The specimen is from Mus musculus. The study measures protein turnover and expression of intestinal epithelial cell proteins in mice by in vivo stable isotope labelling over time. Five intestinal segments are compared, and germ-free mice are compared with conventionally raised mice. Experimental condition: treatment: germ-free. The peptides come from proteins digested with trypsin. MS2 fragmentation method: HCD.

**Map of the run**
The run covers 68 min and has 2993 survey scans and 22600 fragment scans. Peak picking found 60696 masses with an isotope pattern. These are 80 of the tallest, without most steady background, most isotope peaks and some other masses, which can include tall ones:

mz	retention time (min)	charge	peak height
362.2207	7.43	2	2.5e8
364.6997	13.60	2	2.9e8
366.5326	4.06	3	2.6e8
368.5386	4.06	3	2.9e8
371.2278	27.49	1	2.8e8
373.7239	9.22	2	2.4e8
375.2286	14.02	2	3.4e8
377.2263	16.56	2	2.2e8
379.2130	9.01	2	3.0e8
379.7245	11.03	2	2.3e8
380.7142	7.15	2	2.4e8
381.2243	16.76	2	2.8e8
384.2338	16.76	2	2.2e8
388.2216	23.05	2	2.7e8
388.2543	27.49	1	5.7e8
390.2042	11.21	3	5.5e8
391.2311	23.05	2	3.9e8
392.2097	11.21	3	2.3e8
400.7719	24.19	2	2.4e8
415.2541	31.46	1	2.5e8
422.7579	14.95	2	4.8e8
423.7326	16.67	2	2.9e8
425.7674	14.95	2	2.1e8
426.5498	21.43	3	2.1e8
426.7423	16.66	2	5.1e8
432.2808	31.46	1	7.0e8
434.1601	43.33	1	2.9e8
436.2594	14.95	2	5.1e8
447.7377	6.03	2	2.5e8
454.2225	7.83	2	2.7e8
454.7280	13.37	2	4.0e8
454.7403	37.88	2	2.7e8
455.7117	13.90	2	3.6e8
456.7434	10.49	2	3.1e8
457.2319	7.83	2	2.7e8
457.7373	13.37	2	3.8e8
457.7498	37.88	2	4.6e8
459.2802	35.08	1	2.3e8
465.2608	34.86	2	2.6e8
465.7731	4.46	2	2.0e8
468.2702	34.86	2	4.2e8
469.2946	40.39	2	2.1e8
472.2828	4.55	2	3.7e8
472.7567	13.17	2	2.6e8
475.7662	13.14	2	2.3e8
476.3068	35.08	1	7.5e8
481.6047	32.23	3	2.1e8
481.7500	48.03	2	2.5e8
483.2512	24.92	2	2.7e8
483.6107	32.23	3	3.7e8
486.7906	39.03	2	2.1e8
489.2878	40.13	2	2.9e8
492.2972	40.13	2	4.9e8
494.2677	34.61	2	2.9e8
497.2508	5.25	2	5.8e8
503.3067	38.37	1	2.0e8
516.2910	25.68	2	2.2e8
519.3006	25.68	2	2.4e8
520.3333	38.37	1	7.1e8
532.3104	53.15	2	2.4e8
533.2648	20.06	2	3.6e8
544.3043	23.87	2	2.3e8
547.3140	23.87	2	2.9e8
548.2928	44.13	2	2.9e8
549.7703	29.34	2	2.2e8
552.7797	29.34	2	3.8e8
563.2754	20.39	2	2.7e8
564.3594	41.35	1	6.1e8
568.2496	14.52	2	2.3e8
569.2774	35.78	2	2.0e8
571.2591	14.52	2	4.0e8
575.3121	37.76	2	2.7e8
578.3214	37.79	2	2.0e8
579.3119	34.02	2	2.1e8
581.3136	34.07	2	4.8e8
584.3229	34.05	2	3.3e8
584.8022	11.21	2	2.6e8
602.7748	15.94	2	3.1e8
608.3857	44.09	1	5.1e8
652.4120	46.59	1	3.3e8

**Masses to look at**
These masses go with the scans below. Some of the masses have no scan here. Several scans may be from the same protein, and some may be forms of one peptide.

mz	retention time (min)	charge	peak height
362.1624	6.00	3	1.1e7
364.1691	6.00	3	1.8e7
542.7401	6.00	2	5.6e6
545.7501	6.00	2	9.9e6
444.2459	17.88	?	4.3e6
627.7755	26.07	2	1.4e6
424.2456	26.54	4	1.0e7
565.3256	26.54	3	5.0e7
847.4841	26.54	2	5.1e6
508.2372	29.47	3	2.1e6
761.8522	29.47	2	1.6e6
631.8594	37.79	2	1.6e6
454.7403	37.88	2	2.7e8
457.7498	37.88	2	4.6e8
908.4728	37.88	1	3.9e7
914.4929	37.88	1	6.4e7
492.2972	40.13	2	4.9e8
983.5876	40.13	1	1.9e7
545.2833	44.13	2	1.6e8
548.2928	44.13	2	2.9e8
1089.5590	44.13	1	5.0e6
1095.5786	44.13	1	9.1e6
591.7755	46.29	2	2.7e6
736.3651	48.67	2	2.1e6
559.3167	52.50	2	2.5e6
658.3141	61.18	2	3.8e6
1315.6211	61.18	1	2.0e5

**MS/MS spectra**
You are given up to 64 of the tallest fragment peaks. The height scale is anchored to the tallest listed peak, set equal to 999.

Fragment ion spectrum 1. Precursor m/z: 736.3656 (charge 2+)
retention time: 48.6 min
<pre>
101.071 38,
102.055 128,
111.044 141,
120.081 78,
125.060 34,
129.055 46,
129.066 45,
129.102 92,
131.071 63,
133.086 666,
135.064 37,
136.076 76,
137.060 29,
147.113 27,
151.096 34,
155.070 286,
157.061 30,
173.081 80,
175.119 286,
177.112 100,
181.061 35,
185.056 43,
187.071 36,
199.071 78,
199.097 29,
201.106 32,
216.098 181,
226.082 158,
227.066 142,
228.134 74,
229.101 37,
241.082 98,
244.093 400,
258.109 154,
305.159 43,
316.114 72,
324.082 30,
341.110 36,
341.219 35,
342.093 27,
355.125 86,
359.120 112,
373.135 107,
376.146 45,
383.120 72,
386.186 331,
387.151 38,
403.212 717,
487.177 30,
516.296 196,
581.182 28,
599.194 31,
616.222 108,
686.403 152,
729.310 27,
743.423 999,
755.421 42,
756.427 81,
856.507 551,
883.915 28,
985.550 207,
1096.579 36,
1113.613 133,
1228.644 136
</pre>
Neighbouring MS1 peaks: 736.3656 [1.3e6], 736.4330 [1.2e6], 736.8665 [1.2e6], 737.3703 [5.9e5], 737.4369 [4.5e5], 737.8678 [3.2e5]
Explained peaks:
mz,ion
101.071,imm(Q)
102.055,imm(E)
175.119,y1
201.106,PM-28 internal
216.098,a2
226.082,b2-18
227.066,b2-17
228.134,IGG internal
229.101,PM internal
244.093,b2
258.109,QE internal
341.110,b3-18
341.219,IGGI internal
342.093,b3-17
355.125,EDQ-18 internal
359.120,b3
373.135,EDQ internal
386.186,y3-17
403.212,y3
487.177,b4
516.296,y4
599.194,b5-17
616.222,b5
686.403,y6
729.310,b6
743.423,y7
856.507,y8
985.550,y9
1096.579,y10-17
1113.613,y10
1228.644,y11
Candidate peptides: {"NEDQEIGGIIPMR": 0.99}

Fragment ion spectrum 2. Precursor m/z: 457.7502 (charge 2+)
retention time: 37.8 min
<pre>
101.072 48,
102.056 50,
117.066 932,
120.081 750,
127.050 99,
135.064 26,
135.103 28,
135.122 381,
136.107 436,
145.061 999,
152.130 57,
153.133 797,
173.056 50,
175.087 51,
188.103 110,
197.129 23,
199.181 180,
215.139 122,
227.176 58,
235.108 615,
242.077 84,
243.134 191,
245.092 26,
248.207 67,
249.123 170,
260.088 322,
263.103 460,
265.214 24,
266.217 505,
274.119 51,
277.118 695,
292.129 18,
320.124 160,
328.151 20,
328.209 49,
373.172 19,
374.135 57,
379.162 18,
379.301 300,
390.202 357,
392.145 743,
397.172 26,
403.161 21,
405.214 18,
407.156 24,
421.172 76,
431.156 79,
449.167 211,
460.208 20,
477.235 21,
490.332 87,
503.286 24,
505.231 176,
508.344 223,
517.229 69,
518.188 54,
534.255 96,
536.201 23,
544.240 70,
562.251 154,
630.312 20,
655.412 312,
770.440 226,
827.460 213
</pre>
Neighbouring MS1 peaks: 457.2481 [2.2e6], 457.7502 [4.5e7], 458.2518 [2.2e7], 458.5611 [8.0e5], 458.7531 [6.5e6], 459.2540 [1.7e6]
Explained peaks:
mz,ion
102.056,imm(E)
117.066,a2
120.081,imm(F)
127.050,b2-18
135.122,y1-18
136.107,y1-17
145.061,b2
153.133,y1
173.056,GD internal
199.181,LI-28 internal
215.139,EL-28 internal
227.176,LI internal
235.108,DF-28 internal
242.077,b3-18
243.134,EL internal
248.207,y2-18
249.123,FE-28 internal
260.088,b3
263.103,DF internal
266.217,y2
277.118,FE internal
320.124,GDF internal
328.209,y5^2
374.135,DFE-18 internal
379.162,a4
379.301,y3
390.202,FEL internal
392.145,DFE internal
407.156,b4
449.167,GDFE internal
490.332,y4-18
503.286,FELI internal
505.231,DFEL internal
508.344,y4
518.188,b5-18
536.201,b5
655.412,y5
770.440,y6
827.460,y7
Candidate peptides: {"SGDFELIK[+6.0201]": 0.99}

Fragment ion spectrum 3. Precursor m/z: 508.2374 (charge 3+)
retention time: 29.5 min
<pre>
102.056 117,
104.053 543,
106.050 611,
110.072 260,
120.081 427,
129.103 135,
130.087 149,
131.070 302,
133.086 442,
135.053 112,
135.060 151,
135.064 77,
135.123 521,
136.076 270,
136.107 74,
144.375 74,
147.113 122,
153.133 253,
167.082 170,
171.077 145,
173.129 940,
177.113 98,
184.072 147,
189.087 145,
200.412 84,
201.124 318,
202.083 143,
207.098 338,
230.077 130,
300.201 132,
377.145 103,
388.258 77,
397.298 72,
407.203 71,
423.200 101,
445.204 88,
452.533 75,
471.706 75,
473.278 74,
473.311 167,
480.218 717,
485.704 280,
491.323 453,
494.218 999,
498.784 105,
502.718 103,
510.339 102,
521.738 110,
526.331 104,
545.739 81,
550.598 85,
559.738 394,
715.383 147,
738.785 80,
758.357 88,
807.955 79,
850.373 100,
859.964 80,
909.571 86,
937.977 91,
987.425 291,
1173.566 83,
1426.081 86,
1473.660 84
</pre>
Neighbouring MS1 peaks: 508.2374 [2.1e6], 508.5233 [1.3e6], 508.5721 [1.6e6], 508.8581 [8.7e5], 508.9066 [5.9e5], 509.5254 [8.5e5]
Explained peaks:
mz,ion
104.053,imm(M)
106.050,y1
110.072,imm(H)
120.081,imm(F)
189.087,y2-18
202.083,a2
207.098,y2
230.077,b2
377.145,b3
485.704,b8-17^2
494.218,b8^2
559.738,b9^2
850.373,b7
987.425,b8
Candidate peptides: {"NDFTTRDHMVVTS": 0.99}

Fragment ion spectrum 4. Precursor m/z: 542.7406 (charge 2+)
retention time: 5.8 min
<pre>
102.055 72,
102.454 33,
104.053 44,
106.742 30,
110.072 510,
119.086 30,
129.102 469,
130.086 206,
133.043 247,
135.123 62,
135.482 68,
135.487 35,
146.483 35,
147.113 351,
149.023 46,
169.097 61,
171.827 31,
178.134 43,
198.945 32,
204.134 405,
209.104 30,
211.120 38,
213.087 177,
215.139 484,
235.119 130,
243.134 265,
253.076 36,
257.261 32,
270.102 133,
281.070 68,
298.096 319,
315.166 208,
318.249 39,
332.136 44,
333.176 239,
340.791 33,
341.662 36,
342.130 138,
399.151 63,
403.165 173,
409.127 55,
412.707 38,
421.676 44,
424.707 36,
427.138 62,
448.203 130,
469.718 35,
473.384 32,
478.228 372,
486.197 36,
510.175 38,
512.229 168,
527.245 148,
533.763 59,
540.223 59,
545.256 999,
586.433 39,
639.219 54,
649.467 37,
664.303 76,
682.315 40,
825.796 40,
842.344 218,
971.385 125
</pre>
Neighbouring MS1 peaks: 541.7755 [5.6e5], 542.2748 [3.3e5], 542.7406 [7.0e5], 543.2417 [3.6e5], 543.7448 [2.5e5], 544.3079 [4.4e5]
Explained peaks:
mz,ion
102.055,imm(E)
110.072,imm(H)
129.102,y1-18
130.086,y1-17
133.043,imm(C(cam))
147.113,y1
204.134,y2
213.087,PD internal
215.139,a2
235.119,HP internal
243.134,b2
270.102,C[+57.0215]H-28 internal
298.096,C[+57.0215]H internal
315.166,y3-18
333.176,y3
341.662,y6^2
342.130,PDE internal
399.151,PDEG internal
403.165,b3
409.127,EC[+57.0215]H-18 internal
421.676,y7^2
427.138,EC[+57.0215]H internal
448.203,y4
486.197,y8^2
510.175,C[+57.0215]HPD internal
512.229,a4
527.245,y5-18
540.223,b4
545.256,y5
664.303,y6-18
682.315,y6
842.344,y7
971.385,y8
Candidate peptides: {"IEC[+57.0215]HPDEGK": 0.99}

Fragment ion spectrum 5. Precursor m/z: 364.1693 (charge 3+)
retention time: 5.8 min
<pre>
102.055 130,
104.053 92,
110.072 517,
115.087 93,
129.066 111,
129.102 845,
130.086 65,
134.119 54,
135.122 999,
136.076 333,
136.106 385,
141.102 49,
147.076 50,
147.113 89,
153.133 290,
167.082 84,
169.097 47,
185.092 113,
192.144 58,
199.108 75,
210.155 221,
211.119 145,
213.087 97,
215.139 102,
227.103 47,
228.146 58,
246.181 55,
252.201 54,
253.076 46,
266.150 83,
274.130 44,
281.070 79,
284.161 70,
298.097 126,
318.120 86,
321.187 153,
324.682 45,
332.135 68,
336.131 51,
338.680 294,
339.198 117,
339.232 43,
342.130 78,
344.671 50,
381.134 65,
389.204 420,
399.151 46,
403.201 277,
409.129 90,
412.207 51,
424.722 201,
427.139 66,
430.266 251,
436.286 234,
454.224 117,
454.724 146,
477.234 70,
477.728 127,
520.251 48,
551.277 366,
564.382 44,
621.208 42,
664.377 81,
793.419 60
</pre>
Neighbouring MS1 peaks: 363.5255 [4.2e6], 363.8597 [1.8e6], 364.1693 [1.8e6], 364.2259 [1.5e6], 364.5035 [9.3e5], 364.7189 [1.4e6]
Against scan 4, the neutral mass is about 6.02 Da heavier. Shifted by that mass: scan 4's y1 to 153.133, y2 to 210.155, y3 to 339.198, y4 to 454.224, y5 to 551.277.
Explained peaks:
mz,ion
102.055,imm(E)
110.072,imm(H)
135.122,y1-18
136.106,y1-17
153.133,y1
192.144,y2-18
210.155,y2
215.139,a2
321.187,y3-18
339.198,y3
342.130,PDE internal
344.671,y6^2
399.151,PDEG internal
409.129,EC[+57.0215]H-18 internal
427.139,EC[+57.0215]H internal
454.224,y4
551.277,y5
Candidate peptides: {"IEC[+57.0215]HPDEGK[+6.0201]": 0.99}

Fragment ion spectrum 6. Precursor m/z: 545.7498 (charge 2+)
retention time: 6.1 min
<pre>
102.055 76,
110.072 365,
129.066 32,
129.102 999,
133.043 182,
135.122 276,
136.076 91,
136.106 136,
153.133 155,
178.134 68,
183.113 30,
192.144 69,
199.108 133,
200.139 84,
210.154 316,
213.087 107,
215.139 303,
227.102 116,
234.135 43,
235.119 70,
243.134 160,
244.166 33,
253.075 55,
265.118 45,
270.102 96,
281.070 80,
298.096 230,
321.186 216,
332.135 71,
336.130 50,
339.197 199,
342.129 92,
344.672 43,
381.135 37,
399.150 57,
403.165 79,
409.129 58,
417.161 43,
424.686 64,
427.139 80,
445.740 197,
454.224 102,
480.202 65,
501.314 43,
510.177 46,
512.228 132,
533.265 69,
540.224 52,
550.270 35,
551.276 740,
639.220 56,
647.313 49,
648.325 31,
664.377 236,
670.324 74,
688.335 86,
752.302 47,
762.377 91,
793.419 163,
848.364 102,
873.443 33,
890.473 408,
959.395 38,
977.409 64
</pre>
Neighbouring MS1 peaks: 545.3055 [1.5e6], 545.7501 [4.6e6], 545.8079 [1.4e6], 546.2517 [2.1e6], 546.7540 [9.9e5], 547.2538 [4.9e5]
Same neutral mass as scan 5, at another charge and at about the same time. Shared peaks include scan 5's y1, y2, y3, y4, y5 and y6^2.
Explained peaks:
mz,ion
102.055,imm(E)
110.072,imm(H)
133.043,imm(C(cam))
135.122,y1-18
136.106,y1-17
153.133,y1
192.144,y2-18
210.154,y2
213.087,PD internal
215.139,a2
235.119,HP internal
243.134,b2
270.102,C[+57.0215]H-28 internal
298.096,C[+57.0215]H internal
321.186,y3-18
339.197,y3
342.129,PDE internal
344.672,y6^2
399.150,PDEG internal
403.165,b3
409.129,EC[+57.0215]H-18 internal
424.686,y7^2
427.139,EC[+57.0215]H internal
454.224,y4
480.202,y8-18^2
510.177,C[+57.0215]HPD internal
512.228,a4
533.265,y5-18
540.224,b4
551.276,y5
670.324,y6-18
688.335,y6
752.302,b6
848.364,y7
959.395,y8-18
977.409,y8
Candidate peptides: {"IEC[+57.0215]HPDEGK[+6.0201]": 0.99}

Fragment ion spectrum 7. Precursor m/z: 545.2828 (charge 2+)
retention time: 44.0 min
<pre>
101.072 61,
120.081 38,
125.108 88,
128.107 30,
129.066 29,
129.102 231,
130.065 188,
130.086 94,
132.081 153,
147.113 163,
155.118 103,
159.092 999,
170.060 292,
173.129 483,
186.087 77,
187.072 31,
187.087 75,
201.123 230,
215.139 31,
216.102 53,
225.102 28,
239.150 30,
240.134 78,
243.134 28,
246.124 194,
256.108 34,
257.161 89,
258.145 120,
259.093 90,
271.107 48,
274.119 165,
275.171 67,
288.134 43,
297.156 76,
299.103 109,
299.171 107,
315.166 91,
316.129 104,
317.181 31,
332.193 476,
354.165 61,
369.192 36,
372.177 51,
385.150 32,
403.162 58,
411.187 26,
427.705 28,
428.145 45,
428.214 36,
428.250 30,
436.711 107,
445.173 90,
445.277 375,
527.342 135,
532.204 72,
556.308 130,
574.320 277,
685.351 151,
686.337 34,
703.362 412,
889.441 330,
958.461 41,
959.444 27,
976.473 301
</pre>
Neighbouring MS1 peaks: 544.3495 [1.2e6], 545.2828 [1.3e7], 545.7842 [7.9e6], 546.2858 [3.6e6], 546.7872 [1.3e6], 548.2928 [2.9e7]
Explained peaks:
mz,ion
101.072,imm(Q)
129.102,y1-18
130.086,y1-17
147.113,y1
159.092,imm(W)
173.129,a2
186.087,GQ internal
201.123,b2
215.139,EL-28 internal
243.134,EL internal
246.124,SW-28 internal
256.108,SW-18 internal
257.161,y2-18
258.145,y2-17
259.093,EE internal
274.119,SW internal
275.171,y2
288.134,WE-28 internal
299.171,LGQ internal
315.166,y3-17
316.129,WE internal
332.193,y3
354.165,EEL-18 internal
369.192,b3-18
372.177,EEL internal
385.150,SWE-18 internal
403.162,SWE internal
428.214,ELGQ internal
428.250,y4-17
436.711,y7-17^2
445.173,WEE internal
445.277,y4
532.204,SWEE internal
556.308,y5-18
574.320,y5
685.351,y6-18
686.337,y6-17
703.362,y6
889.441,y7
958.461,y8-18
959.444,y8-17
976.473,y8
Candidate peptides: {"LSWEELGQK": 0.99}

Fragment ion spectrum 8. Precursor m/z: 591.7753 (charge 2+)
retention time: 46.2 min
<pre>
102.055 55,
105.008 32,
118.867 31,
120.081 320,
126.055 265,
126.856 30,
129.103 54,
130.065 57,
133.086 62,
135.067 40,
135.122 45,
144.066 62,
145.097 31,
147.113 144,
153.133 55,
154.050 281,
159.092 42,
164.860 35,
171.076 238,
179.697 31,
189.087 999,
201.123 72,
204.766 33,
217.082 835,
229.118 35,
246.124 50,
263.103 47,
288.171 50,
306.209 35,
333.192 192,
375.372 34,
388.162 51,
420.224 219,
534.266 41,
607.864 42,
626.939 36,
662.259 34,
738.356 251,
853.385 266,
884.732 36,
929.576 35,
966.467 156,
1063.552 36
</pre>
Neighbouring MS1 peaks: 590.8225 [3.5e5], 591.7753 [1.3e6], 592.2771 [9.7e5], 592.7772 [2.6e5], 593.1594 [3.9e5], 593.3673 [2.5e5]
Explained peaks:
mz,ion
102.055,imm(E)
120.081,imm(F)
129.103,y1-18
147.113,y1
159.092,imm(W)
189.087,a2
201.123,LD-28 internal
217.082,b2
229.118,LD internal
263.103,DF internal
333.192,y2
388.162,NSW internal
420.224,y3
534.266,y4
738.356,y6
853.385,y7
966.467,y8
Candidate peptides: {"SELDFGNSWK": 0.99}

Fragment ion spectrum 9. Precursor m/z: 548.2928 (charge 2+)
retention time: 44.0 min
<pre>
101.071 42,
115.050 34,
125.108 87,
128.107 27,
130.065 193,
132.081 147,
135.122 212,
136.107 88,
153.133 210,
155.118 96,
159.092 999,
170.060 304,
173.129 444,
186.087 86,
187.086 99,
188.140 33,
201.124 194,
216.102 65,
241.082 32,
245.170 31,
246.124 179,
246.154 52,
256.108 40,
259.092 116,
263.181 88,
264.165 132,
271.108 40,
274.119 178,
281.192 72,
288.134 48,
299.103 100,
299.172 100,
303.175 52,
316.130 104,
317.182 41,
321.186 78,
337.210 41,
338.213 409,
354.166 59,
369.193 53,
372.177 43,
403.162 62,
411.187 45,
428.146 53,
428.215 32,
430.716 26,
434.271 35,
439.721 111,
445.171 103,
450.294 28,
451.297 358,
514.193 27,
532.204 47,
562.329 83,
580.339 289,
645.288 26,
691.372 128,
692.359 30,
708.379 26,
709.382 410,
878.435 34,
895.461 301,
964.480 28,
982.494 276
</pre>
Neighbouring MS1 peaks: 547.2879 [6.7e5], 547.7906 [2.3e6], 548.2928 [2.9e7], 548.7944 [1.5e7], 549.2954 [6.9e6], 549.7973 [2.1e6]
Compared with scan 7, the neutral mass is about 6.02 Da heavier. The peaks in common include that scan's b2. Shifted by that mass: that scan's y1 to 153.133, y2 to 281.192, y3 to 338.213, y4 to 451.297, y5 to 580.339.
Explained peaks:
mz,ion
101.071,imm(Q)
135.122,y1-18
136.107,y1-17
153.133,y1
159.092,imm(W)
173.129,a2
186.087,GQ internal
201.124,b2
241.082,EE-18 internal
246.124,SW-28 internal
256.108,SW-18 internal
259.092,EE internal
263.181,y2-18
264.165,y2-17
274.119,SW internal
281.192,y2
288.134,WE-28 internal
299.172,LGQ internal
316.130,WE internal
321.186,y3-17
338.213,y3
354.166,EEL-18 internal
369.193,b3-18
372.177,EEL internal
403.162,SWE internal
428.215,ELGQ internal
434.271,y4-17
439.721,y7-17^2
445.171,WEE internal
451.297,y4
532.204,SWEE internal
562.329,y5-18
580.339,y5
645.288,b5
691.372,y6-18
692.359,y6-17
709.382,y6
878.435,y7-17
895.461,y7
964.480,y8-18
982.494,y8
Candidate peptides: {"LSWEELGQK[+6.0201]": 0.99}

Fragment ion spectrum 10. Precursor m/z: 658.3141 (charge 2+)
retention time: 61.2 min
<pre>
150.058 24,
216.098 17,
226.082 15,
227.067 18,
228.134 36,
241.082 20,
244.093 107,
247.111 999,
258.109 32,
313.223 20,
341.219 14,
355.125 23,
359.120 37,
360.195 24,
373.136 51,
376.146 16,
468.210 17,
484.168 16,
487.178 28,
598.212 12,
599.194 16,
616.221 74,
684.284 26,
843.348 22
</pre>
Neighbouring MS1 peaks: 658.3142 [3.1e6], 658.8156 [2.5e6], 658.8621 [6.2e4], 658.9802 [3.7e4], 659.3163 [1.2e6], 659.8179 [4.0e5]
Compared with scan 1, the neutral mass is about 156.10 Da lighter. Shared peaks include scan 1's b2, b3, b4 and b5. Shifted by that mass: scan 1's y3 to 247.111 (y2 here), y4 to 360.195 (y3 here).
Explained peaks:
mz,ion
150.058,y1
216.098,a2
226.082,b2-18
227.067,b2-17
228.134,IGG internal
244.093,b2
247.111,y2
258.109,QE internal
341.219,IGGI internal
355.125,EDQ-18 internal
359.120,b3
360.195,y3
373.136,EDQ internal
487.178,b4
598.212,b5-18
599.194,b5-17
616.221,b5
843.348,b8
Candidate peptides: {"NEDQEIGGIIPM": 0.99}

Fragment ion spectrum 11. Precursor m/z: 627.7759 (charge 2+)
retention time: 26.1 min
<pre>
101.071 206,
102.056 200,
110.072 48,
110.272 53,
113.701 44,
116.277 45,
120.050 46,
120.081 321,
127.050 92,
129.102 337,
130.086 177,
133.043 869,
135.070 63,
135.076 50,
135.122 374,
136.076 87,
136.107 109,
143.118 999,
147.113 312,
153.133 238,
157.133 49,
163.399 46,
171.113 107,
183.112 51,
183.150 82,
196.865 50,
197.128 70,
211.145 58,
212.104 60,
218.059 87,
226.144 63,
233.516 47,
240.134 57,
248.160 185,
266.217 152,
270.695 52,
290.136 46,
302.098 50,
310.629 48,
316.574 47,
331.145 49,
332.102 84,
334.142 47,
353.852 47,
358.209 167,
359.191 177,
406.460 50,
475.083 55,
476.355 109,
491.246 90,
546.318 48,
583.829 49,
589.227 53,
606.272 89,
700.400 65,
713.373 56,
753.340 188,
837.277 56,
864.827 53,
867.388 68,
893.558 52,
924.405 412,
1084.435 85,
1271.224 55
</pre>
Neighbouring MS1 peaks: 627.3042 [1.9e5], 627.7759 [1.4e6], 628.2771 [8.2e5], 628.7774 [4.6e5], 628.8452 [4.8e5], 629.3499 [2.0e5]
Explained peaks:
mz,ion
101.071,imm(Q)
120.081,imm(F)
129.102,y1-18
130.086,y1-17
133.043,imm(C(cam))
143.118,a2
147.113,y1
171.113,b2
218.059,C[+57.0215]G internal
248.160,y2
331.145,b3
332.102,C[+57.0215]GN internal
358.209,y3-18
359.191,y3-17
491.246,y4
606.272,y5
753.340,y6
867.388,y7
924.405,y8
1084.435,y9
Candidate peptides: {"GLC[+57.0215]GNFDDQTK": 0.99}

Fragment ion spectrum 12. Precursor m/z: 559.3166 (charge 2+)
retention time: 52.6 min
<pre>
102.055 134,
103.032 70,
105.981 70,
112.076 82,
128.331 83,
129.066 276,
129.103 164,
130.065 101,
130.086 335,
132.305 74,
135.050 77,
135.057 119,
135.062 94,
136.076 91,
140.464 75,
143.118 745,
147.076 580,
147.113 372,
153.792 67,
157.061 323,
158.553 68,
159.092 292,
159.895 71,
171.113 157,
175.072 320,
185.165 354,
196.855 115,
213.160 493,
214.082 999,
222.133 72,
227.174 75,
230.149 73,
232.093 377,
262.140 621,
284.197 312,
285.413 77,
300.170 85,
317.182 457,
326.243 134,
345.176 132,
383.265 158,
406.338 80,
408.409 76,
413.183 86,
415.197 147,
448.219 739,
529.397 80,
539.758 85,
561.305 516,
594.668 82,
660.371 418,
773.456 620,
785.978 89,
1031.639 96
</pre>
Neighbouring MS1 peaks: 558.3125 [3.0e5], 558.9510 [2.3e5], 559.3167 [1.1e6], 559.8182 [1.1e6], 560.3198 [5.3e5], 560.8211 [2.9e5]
Explained peaks:
mz,ion
129.103,y1-18
130.086,y1-17
143.118,GI-28 internal
147.076,a2
147.113,y1
157.061,b2-18
159.092,imm(W)
171.113,GI internal
175.072,b2
185.165,IV-28 internal
213.160,IV internal
214.082,b3-18
227.174,II internal
232.093,b3
262.140,y2
284.197,GII internal
300.170,IW internal
317.182,a4
326.243,IIV internal
345.176,b4
383.265,GIIV internal
415.197,IWD internal
448.219,y3
561.305,y4
660.371,y5
773.456,y6
Candidate peptides: {"SSGIIVIWDK": 0.99}

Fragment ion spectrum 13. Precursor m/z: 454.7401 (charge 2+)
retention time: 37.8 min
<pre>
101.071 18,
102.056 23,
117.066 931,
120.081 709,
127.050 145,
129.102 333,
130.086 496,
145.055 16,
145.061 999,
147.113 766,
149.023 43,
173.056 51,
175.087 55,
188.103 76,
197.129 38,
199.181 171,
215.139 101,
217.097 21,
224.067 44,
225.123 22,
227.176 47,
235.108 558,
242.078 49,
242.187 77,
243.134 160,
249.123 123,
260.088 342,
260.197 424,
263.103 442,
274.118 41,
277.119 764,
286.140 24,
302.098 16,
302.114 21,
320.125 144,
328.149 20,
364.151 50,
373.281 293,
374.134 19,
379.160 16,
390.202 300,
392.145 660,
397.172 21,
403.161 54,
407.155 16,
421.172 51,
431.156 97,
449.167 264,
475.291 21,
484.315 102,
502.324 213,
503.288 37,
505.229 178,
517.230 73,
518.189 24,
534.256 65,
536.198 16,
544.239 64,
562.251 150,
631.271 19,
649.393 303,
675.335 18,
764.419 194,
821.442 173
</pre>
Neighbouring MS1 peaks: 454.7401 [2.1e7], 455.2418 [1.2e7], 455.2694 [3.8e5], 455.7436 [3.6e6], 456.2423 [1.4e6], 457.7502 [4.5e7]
Against scan 2, this peptide measures about 6.02 Da lighter. Recurring here: that scan's b2, b3, b4 and b5. Shifted by that mass: that scan's y1 to 147.113, y2 to 260.197, y3 to 373.281, y4 to 502.324, y5 to 649.393.
Explained peaks:
mz,ion
102.056,imm(E)
117.066,a2
120.081,imm(F)
127.050,b2-18
129.102,y1-18
130.086,y1-17
145.061,b2
147.113,y1
173.056,GD internal
199.181,LI-28 internal
215.139,EL-28 internal
225.123,EL-18 internal
227.176,LI internal
235.108,DF-28 internal
242.078,b3-18
242.187,y2-18
243.134,EL internal
249.123,FE-28 internal
260.088,b3
260.197,y2
263.103,DF internal
277.119,FE internal
320.125,GDF internal
373.281,y3
374.134,DFE-18 internal
379.160,a4
390.202,FEL internal
392.145,DFE internal
407.155,b4
449.167,GDFE internal
484.315,y4-18
502.324,y4
503.288,FELI internal
505.229,DFEL internal
518.189,b5-18
536.198,b5
631.271,b6-18
649.393,y5
764.419,y6
821.442,y7
Candidate peptides: {"SGDFELIK": 0.99}

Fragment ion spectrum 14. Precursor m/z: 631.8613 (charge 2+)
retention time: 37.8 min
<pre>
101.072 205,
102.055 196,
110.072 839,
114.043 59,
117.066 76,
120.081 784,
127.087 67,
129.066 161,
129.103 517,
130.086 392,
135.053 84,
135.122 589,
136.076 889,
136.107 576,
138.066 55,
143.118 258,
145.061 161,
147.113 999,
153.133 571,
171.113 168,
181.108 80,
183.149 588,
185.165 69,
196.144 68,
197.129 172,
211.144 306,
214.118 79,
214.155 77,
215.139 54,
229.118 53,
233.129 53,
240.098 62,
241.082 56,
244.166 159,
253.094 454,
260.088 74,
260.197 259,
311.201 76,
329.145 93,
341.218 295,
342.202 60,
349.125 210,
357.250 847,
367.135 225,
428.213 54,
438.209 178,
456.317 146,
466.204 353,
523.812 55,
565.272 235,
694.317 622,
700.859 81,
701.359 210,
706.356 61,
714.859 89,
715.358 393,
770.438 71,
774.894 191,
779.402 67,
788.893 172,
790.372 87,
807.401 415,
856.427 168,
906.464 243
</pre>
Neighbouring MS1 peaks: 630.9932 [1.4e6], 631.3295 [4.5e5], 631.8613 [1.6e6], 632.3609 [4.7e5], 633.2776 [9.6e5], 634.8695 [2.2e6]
Explained peaks:
mz,ion
102.055,imm(E)
110.072,imm(H)
129.103,y1-18
130.086,y1-17
147.113,y1
183.149,PL-28 internal
197.129,VP internal
211.144,PL internal
214.118,NV internal
229.118,VE internal
253.094,b2
260.197,y2
329.145,DNV internal
342.202,VEI internal
349.125,b3-18
357.250,y3
367.135,b3
428.213,DNVV internal
438.209,a4
456.317,y4
466.204,b4
565.272,b5
694.317,b6
779.402,a7
790.372,b7-17
807.401,b7
906.464,b8
Candidate peptides: {"HDNVVEIVPLK": 0.99}

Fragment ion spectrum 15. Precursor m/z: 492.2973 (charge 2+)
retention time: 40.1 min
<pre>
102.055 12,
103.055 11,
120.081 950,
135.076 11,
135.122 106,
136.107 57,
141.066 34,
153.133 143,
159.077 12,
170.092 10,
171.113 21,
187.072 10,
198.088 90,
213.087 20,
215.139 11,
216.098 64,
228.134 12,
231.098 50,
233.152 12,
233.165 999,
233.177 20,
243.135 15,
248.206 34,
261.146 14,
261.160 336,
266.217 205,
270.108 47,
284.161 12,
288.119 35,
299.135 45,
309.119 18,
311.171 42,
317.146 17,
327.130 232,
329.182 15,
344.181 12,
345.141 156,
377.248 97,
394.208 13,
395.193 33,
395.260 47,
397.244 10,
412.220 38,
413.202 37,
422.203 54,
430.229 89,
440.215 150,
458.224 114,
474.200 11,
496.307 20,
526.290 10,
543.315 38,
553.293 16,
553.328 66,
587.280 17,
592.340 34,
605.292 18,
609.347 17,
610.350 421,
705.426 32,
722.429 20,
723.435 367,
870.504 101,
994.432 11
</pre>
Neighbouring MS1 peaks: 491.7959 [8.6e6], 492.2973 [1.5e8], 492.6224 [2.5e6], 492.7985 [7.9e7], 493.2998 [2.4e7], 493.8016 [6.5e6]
Explained peaks:
mz,ion
102.055,imm(E)
120.081,imm(F)
135.122,y1-18
136.107,y1-17
141.066,GT-18 internal
153.133,y1
159.077,GT internal
171.113,IG internal
198.088,GGT-18 internal
213.087,TE-18 internal
215.139,EL-28 internal
216.098,GGT internal
228.134,IGG internal
231.098,TE internal
233.165,a2
243.135,EL internal
248.206,y2-18
261.160,b2
266.217,y2
270.108,GTE-18 internal
288.119,GTE internal
329.182,IGGT internal
344.181,TEL internal
345.141,GGTE internal
377.248,y3-18
395.260,y3
496.307,y4
553.328,y5
592.340,y6-18
610.350,y6
705.426,y7-18
723.435,y7
870.504,y8
Candidate peptides: {"IFIGGTELK[+6.0201]": 0.99}

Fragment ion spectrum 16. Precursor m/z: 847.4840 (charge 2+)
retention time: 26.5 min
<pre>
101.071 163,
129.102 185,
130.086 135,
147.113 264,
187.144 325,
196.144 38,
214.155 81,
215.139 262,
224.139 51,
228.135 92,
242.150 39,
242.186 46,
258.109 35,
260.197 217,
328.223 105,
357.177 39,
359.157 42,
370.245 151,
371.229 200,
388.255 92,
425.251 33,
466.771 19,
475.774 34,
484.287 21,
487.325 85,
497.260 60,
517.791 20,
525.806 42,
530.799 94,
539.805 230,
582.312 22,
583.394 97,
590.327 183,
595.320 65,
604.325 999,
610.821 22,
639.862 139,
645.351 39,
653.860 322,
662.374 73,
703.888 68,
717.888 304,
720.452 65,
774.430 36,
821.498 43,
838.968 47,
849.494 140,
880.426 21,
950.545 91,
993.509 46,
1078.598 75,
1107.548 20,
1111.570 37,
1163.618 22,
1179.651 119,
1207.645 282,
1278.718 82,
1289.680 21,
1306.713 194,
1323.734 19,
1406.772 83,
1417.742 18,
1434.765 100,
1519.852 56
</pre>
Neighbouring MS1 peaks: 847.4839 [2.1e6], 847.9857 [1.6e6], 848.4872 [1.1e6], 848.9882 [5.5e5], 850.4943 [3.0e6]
Explained peaks:
mz,ion
101.071,imm(Q)
129.102,y1-18
130.086,y1-17
147.113,y1
187.144,a2
214.155,QI-28 internal
215.139,b2
228.135,VQ internal
242.150,QI internal
242.186,y2-18
258.109,QE internal
260.197,y2
328.223,b3
357.177,QEV internal
359.157,ETQ internal
370.245,y3-18
371.229,y3-17
388.255,y3
425.251,b7^2
466.771,b8-18^2
475.774,b8^2
487.325,y4
530.799,b9-18^2
539.805,b9^2
583.394,b5
595.320,b10-18^2
604.325,b10^2
645.351,b11-17^2
653.860,b11^2
717.888,b12^2
720.452,b6
774.430,b13^2
821.498,a7
838.968,precursor-17^2
849.494,b7
950.545,b8
1078.598,b9
1111.570,y9
1179.651,a10
1207.645,b10
1278.718,a11
1289.680,b11-17
1306.713,b11
1406.772,a12
1417.742,b12-17
1434.765,b12
Candidate peptides: {"TLIVRHETQEVQIK": 0.99}

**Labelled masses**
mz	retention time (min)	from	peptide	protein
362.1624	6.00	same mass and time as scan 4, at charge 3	IEC[+57.0215]HPDEGK	Muc2
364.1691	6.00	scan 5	IEC[+57.0215]HPDEGK[+6.0201]	Muc2
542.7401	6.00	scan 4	IEC[+57.0215]HPDEGK	Muc2
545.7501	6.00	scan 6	IEC[+57.0215]HPDEGK[+6.0201]	Muc2
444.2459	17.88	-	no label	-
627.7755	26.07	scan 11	GLC[+57.0215]GNFDDQTK	Muc2
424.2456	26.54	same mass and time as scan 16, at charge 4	TLIVRHETQEVQIK	Muc2
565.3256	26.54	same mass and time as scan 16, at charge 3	TLIVRHETQEVQIK	Muc2
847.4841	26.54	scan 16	TLIVRHETQEVQIK	Muc2
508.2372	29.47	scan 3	NDFTTRDHMVVTS	Muc2
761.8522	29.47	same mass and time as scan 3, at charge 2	NDFTTRDHMVVTS	Muc2
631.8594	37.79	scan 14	HDNVVEIVPLK	Muc2
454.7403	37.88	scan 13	SGDFELIK	Muc2
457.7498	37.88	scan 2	SGDFELIK[+6.0201]	Muc2
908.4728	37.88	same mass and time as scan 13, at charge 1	SGDFELIK	Muc2
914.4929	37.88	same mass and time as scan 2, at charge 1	SGDFELIK[+6.0201]	Muc2
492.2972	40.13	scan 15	IFIGGTELK[+6.0201]	Muc2
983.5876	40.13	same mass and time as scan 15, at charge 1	IFIGGTELK[+6.0201]	Muc2
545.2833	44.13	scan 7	LSWEELGQK	Muc2
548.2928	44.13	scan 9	LSWEELGQK[+6.0201]	Muc2
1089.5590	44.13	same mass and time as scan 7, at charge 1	LSWEELGQK	Muc2
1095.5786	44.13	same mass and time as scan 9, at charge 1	LSWEELGQK[+6.0201]	Muc2
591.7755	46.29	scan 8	SELDFGNSWK	Muc2
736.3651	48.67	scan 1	NEDQEIGGIIPMR	Muc2
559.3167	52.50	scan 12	SSGIIVIWDK	Muc2
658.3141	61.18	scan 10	NEDQEIGGIIPM	Muc2
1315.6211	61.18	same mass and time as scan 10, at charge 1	NEDQEIGGIIPM	Muc2

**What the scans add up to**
- Scans 1, 2, 3, 4, 5, 6, 7, 8, 9, 10, 11, 12, 13, 14, 15 and 16: 12 peptides of Mucin-2 (Muc2, Q80Z19). These scans cover residues 920-928, 961-970, 988-1020, 1217-1225, 1340-1348, 2892-2899, 2942-2954, 3838-3848 and 3939-3952 of its 4576 residues.